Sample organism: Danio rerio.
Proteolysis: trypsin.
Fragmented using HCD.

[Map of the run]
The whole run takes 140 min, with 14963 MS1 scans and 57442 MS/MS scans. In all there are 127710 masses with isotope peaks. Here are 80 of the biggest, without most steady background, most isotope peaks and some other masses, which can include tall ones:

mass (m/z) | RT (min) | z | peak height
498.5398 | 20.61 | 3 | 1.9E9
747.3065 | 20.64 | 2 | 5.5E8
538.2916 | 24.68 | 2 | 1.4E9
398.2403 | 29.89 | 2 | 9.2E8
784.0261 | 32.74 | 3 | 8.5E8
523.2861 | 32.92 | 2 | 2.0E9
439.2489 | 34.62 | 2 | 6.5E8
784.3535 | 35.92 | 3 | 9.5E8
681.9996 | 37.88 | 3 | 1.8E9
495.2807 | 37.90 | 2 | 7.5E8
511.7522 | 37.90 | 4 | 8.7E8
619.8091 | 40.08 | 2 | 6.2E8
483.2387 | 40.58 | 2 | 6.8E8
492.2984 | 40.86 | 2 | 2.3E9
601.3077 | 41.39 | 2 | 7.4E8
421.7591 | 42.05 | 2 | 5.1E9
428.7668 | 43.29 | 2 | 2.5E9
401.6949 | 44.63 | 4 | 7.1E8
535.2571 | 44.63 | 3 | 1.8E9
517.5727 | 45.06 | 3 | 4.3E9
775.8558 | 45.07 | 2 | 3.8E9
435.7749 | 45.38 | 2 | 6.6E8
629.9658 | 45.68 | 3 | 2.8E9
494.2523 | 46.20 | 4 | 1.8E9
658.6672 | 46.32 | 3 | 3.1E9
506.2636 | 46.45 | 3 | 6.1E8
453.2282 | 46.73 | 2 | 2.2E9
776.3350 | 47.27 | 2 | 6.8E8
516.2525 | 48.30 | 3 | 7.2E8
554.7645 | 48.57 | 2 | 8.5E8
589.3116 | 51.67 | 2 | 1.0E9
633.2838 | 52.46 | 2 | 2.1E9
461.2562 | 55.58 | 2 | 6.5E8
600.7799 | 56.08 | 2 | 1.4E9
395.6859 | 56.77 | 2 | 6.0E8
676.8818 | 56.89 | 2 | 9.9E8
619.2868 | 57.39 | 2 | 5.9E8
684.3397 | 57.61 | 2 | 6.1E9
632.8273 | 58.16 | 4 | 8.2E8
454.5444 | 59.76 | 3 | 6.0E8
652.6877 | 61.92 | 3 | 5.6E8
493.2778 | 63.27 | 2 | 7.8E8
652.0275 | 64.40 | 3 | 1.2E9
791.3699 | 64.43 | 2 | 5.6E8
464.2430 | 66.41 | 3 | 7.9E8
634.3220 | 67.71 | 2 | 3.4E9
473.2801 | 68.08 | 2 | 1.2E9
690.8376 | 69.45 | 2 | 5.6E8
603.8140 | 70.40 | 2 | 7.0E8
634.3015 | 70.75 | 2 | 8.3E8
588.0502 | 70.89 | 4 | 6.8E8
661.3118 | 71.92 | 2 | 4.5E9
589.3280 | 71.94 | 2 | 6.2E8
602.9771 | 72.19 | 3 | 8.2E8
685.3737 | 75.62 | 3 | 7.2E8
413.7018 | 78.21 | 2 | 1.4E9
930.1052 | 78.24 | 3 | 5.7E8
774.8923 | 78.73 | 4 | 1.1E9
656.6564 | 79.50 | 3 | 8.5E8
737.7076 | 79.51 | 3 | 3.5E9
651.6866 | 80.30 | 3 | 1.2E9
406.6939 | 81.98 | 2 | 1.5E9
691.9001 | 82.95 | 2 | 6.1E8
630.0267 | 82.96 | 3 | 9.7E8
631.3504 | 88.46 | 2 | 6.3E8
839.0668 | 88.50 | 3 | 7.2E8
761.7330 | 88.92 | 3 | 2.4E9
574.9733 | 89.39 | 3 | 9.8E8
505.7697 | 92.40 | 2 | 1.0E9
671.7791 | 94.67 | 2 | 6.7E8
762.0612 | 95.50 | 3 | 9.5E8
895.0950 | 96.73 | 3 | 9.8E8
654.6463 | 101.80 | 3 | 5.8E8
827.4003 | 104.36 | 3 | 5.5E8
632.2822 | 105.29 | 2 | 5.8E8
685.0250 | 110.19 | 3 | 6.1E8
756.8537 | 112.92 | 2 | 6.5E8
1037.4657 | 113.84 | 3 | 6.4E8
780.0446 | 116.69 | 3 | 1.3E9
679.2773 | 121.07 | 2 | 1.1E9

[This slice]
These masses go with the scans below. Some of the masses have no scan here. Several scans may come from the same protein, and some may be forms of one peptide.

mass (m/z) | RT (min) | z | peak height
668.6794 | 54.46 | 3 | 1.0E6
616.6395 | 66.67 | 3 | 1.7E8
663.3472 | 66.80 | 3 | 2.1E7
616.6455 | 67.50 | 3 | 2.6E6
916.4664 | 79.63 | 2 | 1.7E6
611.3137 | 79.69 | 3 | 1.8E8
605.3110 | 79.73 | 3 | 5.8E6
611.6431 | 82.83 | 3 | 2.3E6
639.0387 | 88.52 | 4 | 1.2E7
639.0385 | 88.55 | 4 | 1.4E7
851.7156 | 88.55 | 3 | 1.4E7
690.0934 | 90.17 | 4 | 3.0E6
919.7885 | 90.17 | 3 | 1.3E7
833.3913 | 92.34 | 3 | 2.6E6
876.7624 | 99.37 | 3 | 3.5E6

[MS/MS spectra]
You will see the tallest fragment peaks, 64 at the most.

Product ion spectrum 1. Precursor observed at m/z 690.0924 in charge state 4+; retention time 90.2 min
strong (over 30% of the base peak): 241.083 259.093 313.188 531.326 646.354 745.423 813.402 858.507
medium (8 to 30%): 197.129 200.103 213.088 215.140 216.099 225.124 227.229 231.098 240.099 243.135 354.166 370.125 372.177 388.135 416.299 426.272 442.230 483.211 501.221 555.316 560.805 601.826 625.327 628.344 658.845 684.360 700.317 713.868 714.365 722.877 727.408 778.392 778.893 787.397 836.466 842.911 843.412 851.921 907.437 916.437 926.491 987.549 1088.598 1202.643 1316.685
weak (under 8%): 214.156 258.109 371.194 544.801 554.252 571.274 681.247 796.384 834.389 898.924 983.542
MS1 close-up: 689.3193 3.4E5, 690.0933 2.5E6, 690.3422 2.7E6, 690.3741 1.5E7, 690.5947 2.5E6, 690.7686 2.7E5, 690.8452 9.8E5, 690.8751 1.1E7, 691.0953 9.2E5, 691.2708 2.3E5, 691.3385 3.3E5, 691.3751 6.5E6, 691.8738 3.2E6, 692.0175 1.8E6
Fragment matches: 416.299 = y3 +RLK, 531.326 = y4 +D, 646.354 = y5 +N(deam), 745.423 = y6 +V, 858.507 = y7 +L, 987.549 = y8 +E, 1088.598 = y9 +T, 544.801 = y9 2+, 1202.643 = y10 +N, 601.826 = y10 2+, 1316.685 = y11 +N, 658.845 = y11 2+, 722.877 = y12 2+ +Q, 787.397 = y13 2+ +E, 851.921 = y14 2+ +E, 916.437 = y15 2+ +E, 313.188 = b3 +IAQ, 426.272 = b4 +L, 555.316 = b5 +E, 684.360 = b6 +E, 813.402 = b7 +E, 926.491 = b8 +L, 628.344 = y5-H2O, 727.408 = y6-H2O, 713.868 = y12-H2O 2+, 714.365 = y12-NH3 2+, 778.392 = y13-H2O 2+, 842.911 = y14-H2O 2+, 843.412 = y14-NH3 2+, 907.437 = y15-H2O 2+, 200.103 = AQ internal, 213.088 = TE-H2O internal, 215.140 = LE-CO internal, 216.099 = NT internal, 225.124 = LE-H2O internal, 231.098 = TE internal, 240.099 = EQ-H2O internal, 241.083 = EE-H2O internal, 243.135 = LE internal, 258.109 = EQ internal, 259.093 = EE internal, 354.166 = LEE-H2O internal, 370.125 = EEE-H2O internal, 371.194 = QLE internal, 372.177 = LEE internal, 388.135 = EEE internal, 442.230 = AQLE internal, 501.221 = LEEE internal, 778.893 = y13-H2O 2+ iso1
Proposed peptide: IAQLEEELEEEQNNTELVN(deam)DRLK
How sure: secure
Source protein: Myosin-9 isoform X1 (myh9b, A0AC58J082)

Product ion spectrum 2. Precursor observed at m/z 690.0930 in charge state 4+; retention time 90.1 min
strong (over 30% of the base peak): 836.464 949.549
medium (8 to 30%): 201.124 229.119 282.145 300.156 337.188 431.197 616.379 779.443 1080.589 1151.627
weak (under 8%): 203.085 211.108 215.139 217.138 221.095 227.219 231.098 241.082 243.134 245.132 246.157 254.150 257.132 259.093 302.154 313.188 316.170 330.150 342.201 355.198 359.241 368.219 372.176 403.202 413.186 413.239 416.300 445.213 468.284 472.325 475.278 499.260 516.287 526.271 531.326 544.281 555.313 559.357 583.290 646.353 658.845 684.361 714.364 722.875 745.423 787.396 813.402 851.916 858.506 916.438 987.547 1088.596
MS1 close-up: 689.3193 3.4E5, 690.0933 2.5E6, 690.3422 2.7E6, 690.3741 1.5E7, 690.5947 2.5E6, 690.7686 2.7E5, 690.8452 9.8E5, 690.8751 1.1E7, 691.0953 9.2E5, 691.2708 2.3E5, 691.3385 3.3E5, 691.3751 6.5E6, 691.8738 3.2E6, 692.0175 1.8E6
The same precursor as scan 1 and at about the same time. Recurring here: that scan's y7, y8, y9, y11 2+, y12 2+, y13 2+, y14 2+ and y15 2+.
Fragment matches: 416.300 = y3 +RLK, 531.326 = y4 +D, 646.353 = y5 +N(deam), 745.423 = y6 +V, 858.506 = y7 +L, 987.547 = y8 +E, 1088.596 = y9 +T, 658.845 = y11 2+ +NN, 722.875 = y12 2+ +Q, 787.396 = y13 2+ +E, 851.916 = y14 2+ +E, 916.438 = y15 2+ +E, 313.188 = b3 +IAQ, 555.313 = b5 +LE, 684.361 = b6 +E, 813.402 = b7 +E, 714.364 = y12-NH3 2+
Proposed peptide: IAQLEEELEEEQNNTELVN(deam)DRLK
How sure: probable
Source protein: Myosin-9 isoform X1 (myh9b, A0AC58J082)

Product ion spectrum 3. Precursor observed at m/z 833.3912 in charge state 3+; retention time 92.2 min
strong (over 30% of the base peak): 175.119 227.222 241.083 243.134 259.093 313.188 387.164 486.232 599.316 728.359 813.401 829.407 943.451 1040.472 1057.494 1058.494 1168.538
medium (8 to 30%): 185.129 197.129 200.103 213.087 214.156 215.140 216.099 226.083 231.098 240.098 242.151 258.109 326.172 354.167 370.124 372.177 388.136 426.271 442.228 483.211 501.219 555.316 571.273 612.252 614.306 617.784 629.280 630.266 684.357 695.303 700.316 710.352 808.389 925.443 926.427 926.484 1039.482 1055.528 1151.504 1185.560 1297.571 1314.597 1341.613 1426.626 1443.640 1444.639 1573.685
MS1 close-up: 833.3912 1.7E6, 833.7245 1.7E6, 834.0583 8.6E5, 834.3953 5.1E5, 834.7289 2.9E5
Against scan 1, the neutral mass is about 259.19 Da lighter. Shared peaks include that scan's b3, b4, b5, b6, b7 and b8. Shifted by that mass: that scan's y5 to 387.164 (y3 here), y6 to 486.232 (y4 here), y7 to 599.316 (y5 here), y8 to 728.359 (y6 here), y9 to 829.407 (y7 here).
Fragment matches: 175.119 = y1 +R, 387.164 = y3 +N(-nh3)D, 486.232 = y4 +V, 599.316 = y5 +L, 728.359 = y6 +E, 829.407 = y7 +T, 943.451 = y8 +N, 1057.494 = y9 +N, 1185.560 = y10 +Q, 1314.597 = y11 +E, 1443.640 = y12 +E, 185.129 = b2 +IA, 313.188 = b3 +Q, 426.271 = b4 +L, 555.316 = b5 +E, 684.357 = b6 +E, 813.401 = b7 +E, 926.484 = b8 +L, 1055.528 = b9 +E, 710.352 = y6-H2O, 925.443 = y8-H2O, 926.427 = y8-NH3, 1039.482 = y9-H2O, 1040.472 = y9-NH3, 1297.571 = y11-NH3, 200.103 = AQ internal, 213.087 = TE-H2O internal, 214.156 = QL-CO internal, 215.140 = LE-CO internal, 216.099 = NT internal, 231.098 = TE internal, 240.098 = EQ-H2O internal, 241.083 = EE-H2O internal, 242.151 = QL internal, 243.134 = LE internal, 258.109 = EQ internal, 259.093 = EE internal, 354.167 = LEE-H2O internal, 370.124 = EEE-H2O internal, 372.177 = LEE internal, 388.136 = EEE internal, 442.228 = AQLE internal, 501.219 = LEEE internal, 1058.494 = y9 iso1, 1444.639 = y12 iso1
Proposed peptide: IAQLEEELEEEQNNTELVN(-nh3)DR
How sure: favoured
Source protein: Myosin-9 isoform X1 (myh9b, A0AC58J082), if the peptide is right

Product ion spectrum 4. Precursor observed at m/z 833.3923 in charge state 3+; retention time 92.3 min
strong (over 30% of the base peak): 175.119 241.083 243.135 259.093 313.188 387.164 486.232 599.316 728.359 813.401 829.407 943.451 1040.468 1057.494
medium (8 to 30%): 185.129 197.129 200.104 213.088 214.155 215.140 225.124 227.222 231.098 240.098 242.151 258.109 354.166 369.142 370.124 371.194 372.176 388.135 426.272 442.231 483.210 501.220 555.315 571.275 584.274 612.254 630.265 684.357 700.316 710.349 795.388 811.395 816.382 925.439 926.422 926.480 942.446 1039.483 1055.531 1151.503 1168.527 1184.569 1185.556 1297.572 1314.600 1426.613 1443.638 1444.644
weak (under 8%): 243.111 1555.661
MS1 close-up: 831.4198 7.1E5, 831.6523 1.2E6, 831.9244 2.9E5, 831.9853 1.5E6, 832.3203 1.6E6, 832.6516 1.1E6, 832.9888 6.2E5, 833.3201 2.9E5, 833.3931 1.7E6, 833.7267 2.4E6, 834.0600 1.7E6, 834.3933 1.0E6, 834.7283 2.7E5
Compared with scan 1, the neutral mass is about 259.19 Da lighter. Shared peaks include that scan's b3, b4, b5, b6, b7 and b8. Moved by the same mass: scan 1's y5 to 387.164 (y3 here), y6 to 486.232 (y4 here), y7 to 599.316 (y5 here), y8 to 728.359 (y6 here), y9 to 829.407 (y7 here).
Fragment matches: 175.119 = y1 +R, 387.164 = y3 +N(-nh3)D, 486.232 = y4 +V, 599.316 = y5 +L, 728.359 = y6 +E, 829.407 = y7 +T, 943.451 = y8 +N, 1057.494 = y9 +N, 1185.556 = y10 +Q, 1314.600 = y11 +E, 1443.638 = y12 +E, 185.129 = b2 +IA, 313.188 = b3 +Q, 426.272 = b4 +L, 555.315 = b5 +E, 684.357 = b6 +E, 813.401 = b7 +E, 926.480 = b8 +L, 1055.531 = b9 +E, 1184.569 = b10 +E, 710.349 = y6-H2O, 811.395 = y7-H2O, 925.439 = y8-H2O, 926.422 = y8-NH3, 1039.483 = y9-H2O, 1040.468 = y9-NH3, 1168.527 = y10-NH3, 584.274 = y10-H2O 2+, 1297.572 = y11-NH3, 1426.613 = y12-NH3, 1555.661 = y13-NH3, 795.388 = b7-H2O, 200.104 = AQ internal, 213.088 = TE-H2O internal, 214.155 = QL-CO internal, 215.140 = LE-CO internal, 225.124 = LE-H2O internal, 231.098 = TE internal, 240.098 = EQ-H2O internal, 241.083 = EE-H2O internal, 242.151 = QL internal, 243.111 = QN internal, 243.135 = LE internal, 258.109 = EQ internal, 259.093 = EE internal, 354.166 = LEE-H2O internal, 370.124 = EEE-H2O internal, 371.194 = QLE internal, 372.176 = LEE internal, 388.135 = EEE internal, 442.231 = AQLE internal, 501.220 = LEEE internal, 1444.644 = y12 iso1
Proposed peptide: IAQLEEELEEEQNNTELVN(-nh3)DR
How sure: favoured
Source protein: Myosin-9 isoform X1 (myh9b, A0AC58J082), if the peptide is right

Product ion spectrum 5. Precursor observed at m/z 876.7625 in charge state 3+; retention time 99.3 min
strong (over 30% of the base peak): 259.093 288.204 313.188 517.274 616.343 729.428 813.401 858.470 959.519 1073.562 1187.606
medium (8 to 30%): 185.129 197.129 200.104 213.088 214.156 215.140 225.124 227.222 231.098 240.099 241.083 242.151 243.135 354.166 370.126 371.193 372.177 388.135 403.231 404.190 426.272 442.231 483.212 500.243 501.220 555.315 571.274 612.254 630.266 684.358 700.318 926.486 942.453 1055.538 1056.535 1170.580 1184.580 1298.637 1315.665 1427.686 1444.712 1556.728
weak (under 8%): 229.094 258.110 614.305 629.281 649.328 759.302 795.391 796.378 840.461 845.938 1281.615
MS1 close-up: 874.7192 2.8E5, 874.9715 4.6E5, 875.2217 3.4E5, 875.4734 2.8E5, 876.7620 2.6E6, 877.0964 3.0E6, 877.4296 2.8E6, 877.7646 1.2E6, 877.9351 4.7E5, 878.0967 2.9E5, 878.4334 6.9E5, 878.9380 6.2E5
Against scan 1, this peptide measures about 129.07 Da lighter. Shared peaks include that scan's b3, b4, b5, b6, b7 and b8. Shifted by that mass: that scan's y5 to 517.274 (y4 here), y6 to 616.343 (y5 here), y7 to 729.428 (y6 here), y8 to 858.470 (y7 here), y9 to 959.519 (y8 here).
Fragment matches: 288.204 = y2 +RL, 403.231 = y3 +D, 517.274 = y4 +N, 616.343 = y5 +V, 729.428 = y6 +L, 858.470 = y7 +E, 959.519 = y8 +T, 1073.562 = y9 +N, 1187.606 = y10 +N, 1315.665 = y11 +Q, 1444.712 = y12 +E, 185.129 = b2 +IA, 313.188 = b3 +Q, 426.272 = b4 +L, 555.315 = b5 +E, 684.358 = b6 +E, 813.401 = b7 +E, 926.486 = b8 +L, 1055.538 = b9 +E, 1184.580 = b10 +E, 500.243 = y4-NH3, 840.461 = y7-H2O, 1056.535 = y9-NH3, 1170.580 = y10-NH3, 1298.637 = y11-NH3, 649.328 = y11-H2O 2+, 1427.686 = y12-NH3, 1556.728 = y13-NH3, 795.391 = b7-H2O, 796.378 = b7-NH3, 200.104 = AQ internal, 213.088 = TE-H2O internal, 214.156 = QL-CO internal, 215.140 = LE-CO internal, 225.124 = LE-H2O internal, 229.094 = NN internal, 231.098 = TE internal, 240.099 = EQ-H2O internal, 241.083 = EE-H2O internal, 242.151 = QL internal, 243.135 = LE internal, 258.110 = EQ internal, 259.093 = EE internal, 354.166 = LEE-H2O internal, 370.126 = EEE-H2O internal, 371.193 = QLE internal, 372.177 = LEE internal, 388.135 = EEE internal, 442.231 = AQLE internal, 501.220 = LEEE internal
Proposed peptide: IAQLEEELEEEQNNTELVNDRL
How sure: secure
Source protein: Myosin-9 isoform X1 (myh9b, A0AC58J082)

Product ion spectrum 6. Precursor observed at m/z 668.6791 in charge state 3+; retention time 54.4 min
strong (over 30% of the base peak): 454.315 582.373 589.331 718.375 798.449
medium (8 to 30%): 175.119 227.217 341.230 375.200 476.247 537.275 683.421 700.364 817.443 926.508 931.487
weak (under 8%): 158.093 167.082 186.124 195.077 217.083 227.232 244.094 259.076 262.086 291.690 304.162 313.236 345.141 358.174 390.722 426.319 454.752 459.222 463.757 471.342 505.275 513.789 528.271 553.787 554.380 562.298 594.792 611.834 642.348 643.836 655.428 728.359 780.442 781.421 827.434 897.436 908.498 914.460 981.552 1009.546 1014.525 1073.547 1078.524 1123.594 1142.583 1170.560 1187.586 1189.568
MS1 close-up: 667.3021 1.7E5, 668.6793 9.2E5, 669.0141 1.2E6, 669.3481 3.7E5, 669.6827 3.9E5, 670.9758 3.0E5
Fragment matches: 175.119 = y1 +R, 304.162 = y2 +E, 375.200 = y3 +A, 476.247 = y4 +T, 589.331 = y5 +L, 718.375 = y6 +E, 817.443 = y7 +V, 931.487 = y8 +N, 1078.524 = y9 +M(ox), 341.230 = b3 +RAL, 454.315 = b4 +L, 582.373 = b5 +Q, 291.690 = b5 2+, 683.421 = b6 +T, 798.449 = b7 +D, 926.508 = b8 +Q, 463.757 = b8 2+, 1073.547 = b9 +M(ox), 537.275 = b9 2+, 1187.586 = b10 +N, 643.836 = b11 2+ +V, 158.093 = y1-NH3, 358.174 = y3-NH3, 459.222 = y4-NH3, 700.364 = y6-H2O, 914.460 = y8-NH3, 1014.525 = y9-CH4SO, 1142.583 = y10-CH4SO, 594.792 = y10-H2O 2+, 780.442 = b7-H2O, 781.421 = b7-NH3, 390.722 = b7-H2O 2+, 908.498 = b8-H2O, 454.752 = b8-H2O 2+, 1009.546 = b9-CH4SO, 528.271 = b9-H2O 2+, 1123.594 = b10-CH4SO, 1170.560 = b10-NH3, 313.236 = a3, 426.319 = a4, 554.380 = a5, 655.428 = a6, 217.083 = TD internal, 244.094 = DQ internal, 262.086 = M(ox)N internal, 345.141 = QTD internal
Proposed peptide: RALLQTDQM(ox)NVELTAER
How sure: secure
Source protein: Myosin-9 isoform X1 (myh9b, A0AC58J082)

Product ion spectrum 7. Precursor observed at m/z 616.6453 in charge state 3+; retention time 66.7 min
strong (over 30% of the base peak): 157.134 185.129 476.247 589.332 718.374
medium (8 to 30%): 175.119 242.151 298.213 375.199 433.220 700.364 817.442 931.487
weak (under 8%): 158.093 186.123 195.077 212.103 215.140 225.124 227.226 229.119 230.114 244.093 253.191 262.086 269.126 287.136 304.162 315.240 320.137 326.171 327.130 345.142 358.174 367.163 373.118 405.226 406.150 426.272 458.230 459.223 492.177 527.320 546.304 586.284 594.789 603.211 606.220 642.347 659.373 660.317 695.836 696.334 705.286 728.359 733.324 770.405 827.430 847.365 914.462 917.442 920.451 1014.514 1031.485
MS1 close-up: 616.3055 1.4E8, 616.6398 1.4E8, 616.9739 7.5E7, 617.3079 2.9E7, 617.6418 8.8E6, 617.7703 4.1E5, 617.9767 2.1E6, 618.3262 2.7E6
Compared with scan 6, the neutral mass is about 156.10 Da lighter. Shared peaks include that scan's y1, y2, y3, y4, y5, y6, y7 and y8. Moved by the same mass: that scan's b3 to 185.129 (b2 here), b4 to 298.213 (b3 here), b5 to 426.272 (b4 here), b6 to 527.320 (b5 here), b7 to 642.347 (b6 here).
Fragment matches: 175.119 = y1 +R, 304.162 = y2 +E, 375.199 = y3 +A, 476.247 = y4 +T, 589.332 = y5 +L, 718.374 = y6 +E, 817.442 = y7 +V, 931.487 = y8 +N, 185.129 = b2 +AL, 298.213 = b3 +L, 426.272 = b4 +Q, 527.320 = b5 +T, 642.347 = b6 +D, 770.405 = b7 +Q, 917.442 = b8 +M(ox), 1031.485 = b9 +N, 158.093 = y1-NH3, 287.136 = y2-NH3, 358.174 = y3-NH3, 459.223 = y4-NH3, 230.114 = y4-NH3 2+, 700.364 = y6-H2O, 914.462 = y8-NH3, 594.789 = y10-H2O 2+, 157.134 = a2, 215.140 = LT internal, 229.119 = VE internal, 242.151 = LQ internal, 244.093 = DQ internal, 262.086 = M(ox)N internal, 327.130 = QTD-H2O internal, 345.142 = QTD internal, 492.177 = TDQM(ox) internal
Proposed peptide: ALLQTDQM(ox)NVELTAER
How sure: secure
Source protein: Myosin-9 isoform X1 (myh9b, A0AC58J082)

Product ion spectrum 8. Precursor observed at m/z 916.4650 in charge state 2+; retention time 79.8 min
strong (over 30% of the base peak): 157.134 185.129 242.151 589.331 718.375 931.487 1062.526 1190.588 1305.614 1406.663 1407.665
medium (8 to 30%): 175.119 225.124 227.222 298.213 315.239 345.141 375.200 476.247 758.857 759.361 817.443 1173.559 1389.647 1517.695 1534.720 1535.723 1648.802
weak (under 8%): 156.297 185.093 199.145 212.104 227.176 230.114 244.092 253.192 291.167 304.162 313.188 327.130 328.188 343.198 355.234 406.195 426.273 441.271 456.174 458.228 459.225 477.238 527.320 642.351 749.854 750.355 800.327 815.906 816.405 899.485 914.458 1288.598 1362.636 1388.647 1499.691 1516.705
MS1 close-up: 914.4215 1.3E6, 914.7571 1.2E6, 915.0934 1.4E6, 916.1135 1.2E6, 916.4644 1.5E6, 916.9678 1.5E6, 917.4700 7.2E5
Against scan 7, the neutral mass is about 16.00 Da lighter. The peaks in common include that scan's y1, y2, y3, y4, y5, y6, y7 and y8.
Fragment matches: 175.119 = y1 +R, 304.162 = y2 +E, 375.200 = y3 +A, 476.247 = y4 +T, 589.331 = y5 +L, 718.375 = y6 +E, 817.443 = y7 +V, 931.487 = y8 +N, 1062.526 = y9 +M, 1190.588 = y10 +Q, 1305.614 = y11 +D, 1406.663 = y12 +T, 1534.720 = y13 +Q, 185.129 = b2 +AL, 298.213 = b3 +L, 426.273 = b4 +Q, 527.320 = b5 +T, 642.351 = b6 +D, 459.225 = y4-NH3, 914.458 = y8-NH3, 1173.559 = y10-NH3, 1288.598 = y11-NH3, 1388.647 = y12-H2O, 1389.647 = y12-NH3, 1516.705 = y13-H2O, 1517.695 = y13-NH3, 758.857 = y13-H2O 2+, 157.134 = a2, 212.104 = QT-H2O internal, 227.176 = LL internal, 230.114 = QT internal, 242.151 = LQ internal, 244.092 = DQ internal, 327.130 = QTD-H2O internal, 343.198 = LQT internal, 345.141 = QTD internal, 355.234 = LLQ internal, 458.228 = LQTD internal, 759.361 = y13-H2O 2+ iso1, 1407.665 = y12 iso1, 1535.723 = y13 iso1
Proposed peptide: ALLQTDQMNVELTAER
How sure: secure
Source protein: Myosin-9 isoform X1 (myh9b, A0AC58J082)

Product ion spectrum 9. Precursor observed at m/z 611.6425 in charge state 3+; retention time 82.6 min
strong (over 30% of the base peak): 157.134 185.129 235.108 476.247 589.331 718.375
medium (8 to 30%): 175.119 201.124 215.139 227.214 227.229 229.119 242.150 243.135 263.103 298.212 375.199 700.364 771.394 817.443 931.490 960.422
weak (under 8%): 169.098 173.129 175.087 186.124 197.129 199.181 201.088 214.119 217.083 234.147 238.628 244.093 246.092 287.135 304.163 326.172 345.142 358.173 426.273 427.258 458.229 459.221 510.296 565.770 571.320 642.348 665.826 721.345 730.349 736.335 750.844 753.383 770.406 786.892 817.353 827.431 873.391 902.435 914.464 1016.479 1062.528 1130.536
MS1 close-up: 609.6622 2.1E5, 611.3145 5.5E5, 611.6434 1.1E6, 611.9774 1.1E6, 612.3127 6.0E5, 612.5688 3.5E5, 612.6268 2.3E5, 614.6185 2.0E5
Relative to scan 8, this peptide measures about 0.99 Da heavier. Shared peaks include scan 8's y2, y3, y4, y5, y6, y7, y8 and y9.
Fragment matches: 175.119 = y1 +R, 304.163 = y2 +E, 375.199 = y3 +A, 476.247 = y4 +T, 238.628 = y4 2+, 589.331 = y5 +L, 718.375 = y6 +E, 817.443 = y7 +V, 931.490 = y8 +N, 1062.528 = y9 +M, 185.129 = b2 +AL, 298.212 = b3 +L, 426.273 = b4 +Q, 642.348 = b6 +TD, 771.394 = b7 +Q(deam), 902.435 = b8 +M, 1016.479 = b9 +N, 287.135 = y2-NH3, 358.173 = y3-NH3, 459.221 = y4-NH3, 571.320 = y5-H2O, 700.364 = y6-H2O, 914.464 = y8-NH3, 510.296 = b5-NH3, 753.383 = b7-H2O, 157.134 = a2, 186.124 = NV-CO internal, 197.129 = LT-H2O internal, 201.088 = AE internal, 201.124 = VE-CO internal, 214.119 = NV internal, 215.139 = LT internal, 217.083 = TD internal, 229.119 = VE internal, 242.150 = LQ internal, 243.135 = EL internal, 246.092 = MN internal, 345.142 = QTD internal, 458.229 = LQTD internal
Proposed peptide: ALLQTDQ(deam)MNVELTAER
How sure: probable
Runners-up: ALLQ(deam)TDQMNVELTAER [outside chance]
Source protein: Myosin-9 isoform X1 (myh9b, A0AC58J082)

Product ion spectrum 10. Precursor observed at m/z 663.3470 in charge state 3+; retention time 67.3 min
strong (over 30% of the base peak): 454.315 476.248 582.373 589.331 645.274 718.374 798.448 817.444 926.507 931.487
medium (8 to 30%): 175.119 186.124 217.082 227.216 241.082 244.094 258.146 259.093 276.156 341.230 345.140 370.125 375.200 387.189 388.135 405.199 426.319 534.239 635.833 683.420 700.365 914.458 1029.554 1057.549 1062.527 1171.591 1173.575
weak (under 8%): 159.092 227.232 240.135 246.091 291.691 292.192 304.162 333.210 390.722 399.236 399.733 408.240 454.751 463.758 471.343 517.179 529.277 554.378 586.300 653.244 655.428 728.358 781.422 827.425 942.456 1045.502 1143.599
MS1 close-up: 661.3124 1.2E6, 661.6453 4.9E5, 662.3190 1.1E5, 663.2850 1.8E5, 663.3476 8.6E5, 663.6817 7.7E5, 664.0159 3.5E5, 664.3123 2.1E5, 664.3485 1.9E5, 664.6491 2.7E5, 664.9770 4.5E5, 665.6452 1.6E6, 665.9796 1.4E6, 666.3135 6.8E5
Relative to scan 6, this peptide measures about 16.00 Da lighter. Recurring here: that scan's y1, y2, y3, y4, y5, y6, y7 and y8. Shifted by that mass, divided by the ion's charge: that scan's b9 to 1057.549, b9 2+ to 529.277, b10 to 1171.591, b11 2+ to 635.833, y9 to 1062.527.
Fragment matches: 175.119 = y1 +R, 304.162 = y2 +E, 375.200 = y3 +A, 476.248 = y4 +T, 589.331 = y5 +L, 718.374 = y6 +E, 817.444 = y7 +V, 931.487 = y8 +N, 1062.527 = y9 +M, 341.230 = b3 +RAL, 454.315 = b4 +L, 582.373 = b5 +Q, 291.691 = b5 2+, 683.420 = b6 +T, 798.448 = b7 +D, 926.507 = b8 +Q, 463.758 = b8 2+, 1057.549 = b9 +M, 529.277 = b9 2+, 1171.591 = b10 +N, 586.300 = b10 2+, 635.833 = b11 2+ +V, 914.458 = y8-NH3, 1045.502 = y9-NH3, 333.210 = b6-H2O 2+, 781.422 = b7-NH3, 390.722 = b7-H2O 2+, 454.751 = b8-H2O 2+, 426.319 = a4, 554.378 = a5, 655.428 = a6, 1029.554 = a9, 1143.599 = a10, 217.082 = TD internal, 244.094 = DQ internal, 246.091 = MN internal, 345.140 = QTD internal
Proposed peptide: RALLQTDQMNVELTAER
How sure: secure
Source protein: Myosin-9 isoform X1 (myh9b, A0AC58J082)

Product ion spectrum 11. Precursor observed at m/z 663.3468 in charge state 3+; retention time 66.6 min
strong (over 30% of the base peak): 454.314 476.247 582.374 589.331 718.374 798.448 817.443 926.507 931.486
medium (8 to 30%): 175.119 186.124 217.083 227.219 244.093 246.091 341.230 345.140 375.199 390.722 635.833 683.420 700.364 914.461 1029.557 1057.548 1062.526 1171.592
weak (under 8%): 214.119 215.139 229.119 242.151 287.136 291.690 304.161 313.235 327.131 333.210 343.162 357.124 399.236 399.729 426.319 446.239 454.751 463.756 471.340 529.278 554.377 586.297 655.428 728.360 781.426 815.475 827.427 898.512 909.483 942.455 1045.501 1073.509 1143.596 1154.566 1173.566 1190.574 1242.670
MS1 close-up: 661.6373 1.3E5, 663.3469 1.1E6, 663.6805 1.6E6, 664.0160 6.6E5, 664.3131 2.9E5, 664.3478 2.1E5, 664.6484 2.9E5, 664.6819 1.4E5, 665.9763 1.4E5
Same precursor as scan 10. Recurring here: that scan's y2, y3, y4, y5, y6, y7, y8 and y9.
Fragment matches: 175.119 = y1 +R, 304.161 = y2 +E, 375.199 = y3 +A, 476.247 = y4 +T, 589.331 = y5 +L, 718.374 = y6 +E, 817.443 = y7 +V, 931.486 = y8 +N, 1062.526 = y9 +M, 1190.574 = y10 +Q, 341.230 = b3 +RAL, 454.314 = b4 +L, 582.374 = b5 +Q, 291.690 = b5 2+, 683.420 = b6 +T, 798.448 = b7 +D, 399.729 = b7 2+, 926.507 = b8 +Q, 463.756 = b8 2+, 1057.548 = b9 +M, 529.278 = b9 2+, 1171.592 = b10 +N, 586.297 = b10 2+, 635.833 = b11 2+ +V, 287.136 = y2-NH3, 914.461 = y8-NH3, 1045.501 = y9-NH3, 1173.566 = y10-NH3, 333.210 = b6-H2O 2+, 781.426 = b7-NH3, 390.722 = b7-H2O 2+, 909.483 = b8-NH3, 454.751 = b8-H2O 2+, 1154.566 = b10-NH3, 313.235 = a3, 426.319 = a4, 554.377 = a5, 655.428 = a6, 898.512 = a8, 1029.557 = a9, 1143.596 = a10, 186.124 = NV-CO internal, 214.119 = NV internal, 215.139 = LT internal, 217.083 = TD internal, 229.119 = VE internal, 242.151 = LQ internal, 244.093 = DQ internal, 246.091 = MN internal, 327.131 = QTD-H2O internal, 343.162 = NVE internal, 345.140 = QTD internal
Proposed peptide: RALLQTDQMNVELTAER
How sure: secure
Source protein: Myosin-9 isoform X1 (myh9b, A0AC58J082)

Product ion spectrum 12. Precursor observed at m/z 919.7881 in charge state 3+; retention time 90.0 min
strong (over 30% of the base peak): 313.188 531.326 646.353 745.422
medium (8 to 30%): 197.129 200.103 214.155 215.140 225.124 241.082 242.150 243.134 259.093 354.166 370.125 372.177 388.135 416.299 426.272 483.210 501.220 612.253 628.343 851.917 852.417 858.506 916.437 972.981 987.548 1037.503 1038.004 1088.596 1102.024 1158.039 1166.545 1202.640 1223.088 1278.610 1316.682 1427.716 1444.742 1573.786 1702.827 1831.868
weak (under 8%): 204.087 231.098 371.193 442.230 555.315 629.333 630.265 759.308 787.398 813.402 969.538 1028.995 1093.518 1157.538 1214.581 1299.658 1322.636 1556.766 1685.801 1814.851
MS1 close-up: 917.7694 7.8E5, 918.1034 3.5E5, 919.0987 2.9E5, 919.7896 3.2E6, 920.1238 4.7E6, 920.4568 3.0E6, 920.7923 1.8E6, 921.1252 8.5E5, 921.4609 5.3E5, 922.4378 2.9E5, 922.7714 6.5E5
The same neutral mass as scan 2, in a different charge state and at about the same time. Shared peaks include scan 2's y5, y6, y7, y8, y9, y13 2+, y14 2+ and y15 2+.
Fragment matches: 416.299 = y3 +RLK, 531.326 = y4 +D, 646.353 = y5 +N(deam), 745.422 = y6 +V, 858.506 = y7 +L, 987.548 = y8 +E, 1088.596 = y9 +T, 1202.640 = y10 +N, 1316.682 = y11 +N, 1444.742 = y12 +Q, 1573.786 = y13 +E, 787.398 = y13 2+, 1702.827 = y14 +E, 851.917 = y14 2+, 1831.868 = y15 +E, 916.437 = y15 2+, 972.981 = y16 2+ +L, 1037.503 = y17 2+ +E, 1102.024 = y18 2+ +E, 1166.545 = y19 2+ +E, 1223.088 = y20 2+ +L, 1322.636 = y22 2+ +AQ, 313.188 = b3 +IAQ, 426.272 = b4 +L, 555.315 = b5 +E, 813.402 = b7 +EE, 628.343 = y5-H2O, 969.538 = y8-H2O, 1299.658 = y11-NH3, 1427.716 = y12-NH3, 1556.766 = y13-NH3, 1685.801 = y14-NH3, 1814.851 = y15-NH3, 1028.995 = y17-NH3 2+, 1093.518 = y18-NH3 2+, 1157.538 = y19-H2O 2+, 1158.039 = y19-NH3 2+, 1214.581 = y20-NH3 2+, 1278.610 = y21-NH3 2+, 200.103 = AQ internal, 214.155 = QL-CO internal, 215.140 = LE-CO internal, 225.124 = LE-H2O internal, 231.098 = TE internal, 241.082 = EE-H2O internal, 242.150 = QL internal, 243.134 = LE internal, 259.093 = EE internal, 354.166 = LEE-H2O internal, 370.125 = EEE-H2O internal, 371.193 = QLE internal, 372.177 = LEE internal, 388.135 = EEE internal, 442.230 = AQLE internal, 501.220 = LEEE internal, 852.417 = y14 2+ iso1, 1038.004 = y17 2+ iso1
Proposed peptide: IAQLEEELEEEQNNTELVN(deam)DRLK
How sure: secure
Source protein: Myosin-9 isoform X1 (myh9b, A0AC58J082)

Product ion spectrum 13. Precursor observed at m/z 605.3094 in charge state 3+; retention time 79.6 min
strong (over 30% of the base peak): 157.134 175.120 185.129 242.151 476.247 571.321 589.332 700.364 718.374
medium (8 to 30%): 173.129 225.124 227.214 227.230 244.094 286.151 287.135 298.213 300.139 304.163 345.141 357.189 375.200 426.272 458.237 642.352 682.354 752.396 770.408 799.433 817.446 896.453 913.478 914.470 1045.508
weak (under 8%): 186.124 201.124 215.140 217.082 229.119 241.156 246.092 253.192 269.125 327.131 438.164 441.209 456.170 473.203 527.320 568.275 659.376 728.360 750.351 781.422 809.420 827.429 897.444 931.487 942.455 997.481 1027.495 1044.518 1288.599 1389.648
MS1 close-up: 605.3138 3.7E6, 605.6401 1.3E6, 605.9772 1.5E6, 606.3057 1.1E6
Fragment matches: nothing assigned
Proposed peptide: unidentified

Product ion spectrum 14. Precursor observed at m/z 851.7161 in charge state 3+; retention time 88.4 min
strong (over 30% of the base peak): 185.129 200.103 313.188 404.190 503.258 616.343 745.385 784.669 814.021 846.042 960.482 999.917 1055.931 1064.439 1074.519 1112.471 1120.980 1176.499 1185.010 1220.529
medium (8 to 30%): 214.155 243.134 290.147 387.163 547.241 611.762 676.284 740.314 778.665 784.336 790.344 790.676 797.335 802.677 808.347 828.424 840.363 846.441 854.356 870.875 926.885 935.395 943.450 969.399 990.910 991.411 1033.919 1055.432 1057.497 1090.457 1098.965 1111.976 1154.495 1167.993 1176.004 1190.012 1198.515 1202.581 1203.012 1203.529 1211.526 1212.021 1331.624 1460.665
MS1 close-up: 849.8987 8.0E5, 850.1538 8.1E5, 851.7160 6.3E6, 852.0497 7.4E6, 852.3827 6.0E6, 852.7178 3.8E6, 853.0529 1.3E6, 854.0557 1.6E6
Against scan 12, this peptide measures about 204.22 Da lighter. Recurring here: that scan's b3. Shifted by that mass, divided by the ion's charge: that scan's y17 2+ to 935.395 (y15 2+ here), y18 2+ to 999.917 (y16 2+ here), y19 2+ to 1064.439 (y17 2+ here), y20 2+ to 1120.980 (y18 2+ here), y22 2+ to 1220.529 (y20 2+ here).
Fragment matches: 290.147 = y2 +DR, 404.190 = y3 +N, 503.258 = y4 +V, 616.343 = y5 +L, 745.385 = y6 +E, 846.441 = y7 +T, 960.482 = y8 +N, 1074.519 = y9 +N, 1202.581 = y10 +Q, 1331.624 = y11 +E, 1460.665 = y12 +E, 935.395 = y15 2+ +E(ca)LE, 999.917 = y16 2+ +E, 1064.439 = y17 2+ +E, 1120.980 = y18 2+ +L, 1185.010 = y19 2+ +Q, 790.344 = y19 3+, 1220.529 = y20 2+ +A, 814.021 = y20 3+, 185.129 = b2 +IA, 313.188 = b3 +Q, 387.163 = y3-NH3, 828.424 = y7-H2O, 943.450 = y8-NH3, 1057.497 = y9-NH3, 926.885 = y15-NH3 2+, 990.910 = y16-H2O 2+, 991.411 = y16-NH3 2+, 1055.432 = y17-H2O 2+, 1055.931 = y17-NH3 2+, 1111.976 = y18-H2O 2+, 1112.471 = y18-NH3 2+, 1176.004 = y19-H2O 2+, 1176.499 = y19-NH3 2+, 1211.526 = y20-H2O 2+, 1212.021 = y20-NH3 2+, 846.042 = prec-NH3 3+, 200.103 = AQ internal, 243.134 = LE internal, 790.676 = y19 3+ iso1
Proposed peptide: IAQLEEELEEEQNNTELVNDR with a calcium ion in place of two protons (+37.947 Da) (unlocalised)
How sure: probable
Source protein: Myosin-9 isoform X1 (myh9b, A0AC58J082)

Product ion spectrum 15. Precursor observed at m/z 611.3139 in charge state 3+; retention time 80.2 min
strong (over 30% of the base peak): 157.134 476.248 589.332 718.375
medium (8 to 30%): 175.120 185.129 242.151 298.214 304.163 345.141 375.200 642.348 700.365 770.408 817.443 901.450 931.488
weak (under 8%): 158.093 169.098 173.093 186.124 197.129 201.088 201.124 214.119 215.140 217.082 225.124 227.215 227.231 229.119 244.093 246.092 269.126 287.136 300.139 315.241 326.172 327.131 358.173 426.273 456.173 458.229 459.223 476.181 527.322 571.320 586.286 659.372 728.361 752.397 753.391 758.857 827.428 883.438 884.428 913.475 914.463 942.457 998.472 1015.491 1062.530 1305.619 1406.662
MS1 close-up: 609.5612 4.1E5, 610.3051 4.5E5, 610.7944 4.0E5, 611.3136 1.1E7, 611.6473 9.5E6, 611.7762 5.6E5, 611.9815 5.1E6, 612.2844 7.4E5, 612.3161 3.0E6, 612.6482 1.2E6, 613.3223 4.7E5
Same neutral mass as scan 8, at another charge and at about the same time. Shared peaks include scan 8's y4, y5, y6, y7, y8, y9, y11 and y12.
Fragment matches: 175.120 = y1 +R, 304.163 = y2 +E, 375.200 = y3 +A, 476.248 = y4 +T, 589.332 = y5 +L, 718.375 = y6 +E, 817.443 = y7 +V, 931.488 = y8 +N, 1062.530 = y9 +M, 1305.619 = y11 +DQ, 1406.662 = y12 +T, 185.129 = b2 +AL, 298.214 = b3 +L, 426.273 = b4 +Q, 527.322 = b5 +T, 642.348 = b6 +D, 770.408 = b7 +Q, 901.450 = b8 +M, 1015.491 = b9 +N, 158.093 = y1-NH3, 287.136 = y2-NH3, 358.173 = y3-NH3, 459.223 = y4-NH3, 571.320 = y5-H2O, 700.365 = y6-H2O, 913.475 = y8-H2O, 914.463 = y8-NH3, 758.857 = y13-H2O 2+, 752.397 = b7-H2O, 883.438 = b8-H2O, 884.428 = b8-NH3, 998.472 = b9-NH3, 157.134 = a2, 173.093 = TA internal, 186.124 = NV-CO internal, 197.129 = LT-H2O internal, 201.088 = AE internal, 201.124 = VE-CO internal, 214.119 = NV internal, 215.140 = LT internal, 217.082 = TD internal, 229.119 = VE internal, 242.151 = LQ internal, 244.093 = DQ internal, 246.092 = MN internal, 327.131 = QTD-H2O internal, 345.141 = QTD internal, 458.229 = LQTD internal, 476.181 = TDQM internal
Proposed peptide: ALLQTDQMNVELTAER
How sure: secure
Source protein: Myosin-9 isoform X1 (myh9b, A0AC58J082)

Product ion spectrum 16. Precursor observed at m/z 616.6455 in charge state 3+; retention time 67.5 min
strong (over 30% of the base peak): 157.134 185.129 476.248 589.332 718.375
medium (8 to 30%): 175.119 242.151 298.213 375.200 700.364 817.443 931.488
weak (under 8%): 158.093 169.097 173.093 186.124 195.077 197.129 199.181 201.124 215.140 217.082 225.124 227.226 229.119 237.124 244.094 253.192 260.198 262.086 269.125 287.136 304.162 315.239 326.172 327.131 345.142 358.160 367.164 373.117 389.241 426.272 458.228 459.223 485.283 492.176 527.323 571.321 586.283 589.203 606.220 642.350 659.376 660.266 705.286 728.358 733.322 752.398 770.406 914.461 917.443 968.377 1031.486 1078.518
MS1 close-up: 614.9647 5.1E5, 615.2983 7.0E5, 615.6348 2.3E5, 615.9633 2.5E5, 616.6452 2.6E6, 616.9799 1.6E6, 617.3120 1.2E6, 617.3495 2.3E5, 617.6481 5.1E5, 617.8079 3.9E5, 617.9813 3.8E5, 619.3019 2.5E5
Same precursor as scan 7. Shared peaks include that scan's y1, y2, y3, y4, y5, y6, y7 and y8.
Fragment matches: 175.119 = y1 +R, 304.162 = y2 +E, 375.200 = y3 +A, 476.248 = y4 +T, 589.332 = y5 +L, 718.375 = y6 +E, 817.443 = y7 +V, 931.488 = y8 +N, 1078.518 = y9 +M(ox), 185.129 = b2 +AL, 298.213 = b3 +L, 426.272 = b4 +Q, 527.323 = b5 +T, 642.350 = b6 +D, 770.406 = b7 +Q, 917.443 = b8 +M(ox), 1031.486 = b9 +N, 158.093 = y1-NH3, 287.136 = y2-NH3, 459.223 = y4-NH3, 571.321 = y5-H2O, 700.364 = y6-H2O, 914.461 = y8-NH3, 752.398 = b7-H2O, 157.134 = a2, 173.093 = TA internal, 197.129 = LT-H2O internal, 201.124 = VE-CO internal, 215.140 = LT internal, 217.082 = TD internal, 229.119 = VE internal, 242.151 = LQ internal, 244.094 = DQ internal, 262.086 = M(ox)N internal, 327.131 = QTD-H2O internal, 345.142 = QTD internal, 458.228 = LQTD internal, 492.176 = TDQM(ox) internal
Proposed peptide: ALLQTDQM(ox)NVELTAER
How sure: secure
Source protein: Myosin-9 isoform X1 (myh9b, A0AC58J082)

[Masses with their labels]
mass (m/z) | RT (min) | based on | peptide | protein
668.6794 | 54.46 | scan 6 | RALLQTDQM(ox)NVELTAER | myh9b
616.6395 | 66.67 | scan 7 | ALLQTDQM(ox)NVELTAER | myh9b
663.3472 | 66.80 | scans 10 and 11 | RALLQTDQMNVELTAER | myh9b
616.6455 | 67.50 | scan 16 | ALLQTDQM(ox)NVELTAER | myh9b
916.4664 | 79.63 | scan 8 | ALLQTDQMNVELTAER | myh9b
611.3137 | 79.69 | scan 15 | ALLQTDQMNVELTAER | myh9b
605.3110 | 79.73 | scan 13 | unassigned | -
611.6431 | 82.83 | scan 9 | ALLQTDQ(deam)MNVELTAER (site uncertain) | myh9b
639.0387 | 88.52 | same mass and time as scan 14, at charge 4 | IAQLEEELEEEQNNTELVNDR plus a calcium ion in place of two protons (+37.947 Da), site not determined | myh9b
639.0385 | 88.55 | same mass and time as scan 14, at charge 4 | IAQLEEELEEEQNNTELVNDR with a calcium ion in place of two protons (+37.947 Da) (unlocalised) | myh9b
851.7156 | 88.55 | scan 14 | IAQLEEELEEEQNNTELVNDR with a calcium ion in place of two protons (+37.947 Da) (unlocalised) | myh9b
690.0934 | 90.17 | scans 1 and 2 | IAQLEEELEEEQNNTELVN(deam)DRLK | myh9b
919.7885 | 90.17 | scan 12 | IAQLEEELEEEQNNTELVN(deam)DRLK | myh9b
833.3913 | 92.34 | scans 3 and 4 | IAQLEEELEEEQNNTELVN(-nh3)DR (uncertain) | myh9b, if the peptide is right
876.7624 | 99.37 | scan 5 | IAQLEEELEEEQNNTELVNDRL | myh9b

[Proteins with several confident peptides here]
- Scans 1, 2, 5, 6, 7, 8, 9, 10, 11, 12, 14, 15 and 16: 5 peptides of Myosin-9 isoform X1 (myh9b, A0AC58J082). These scans cover residues 1734-1773 of its 1960 residues. Scans 3 and 4 may belong here too.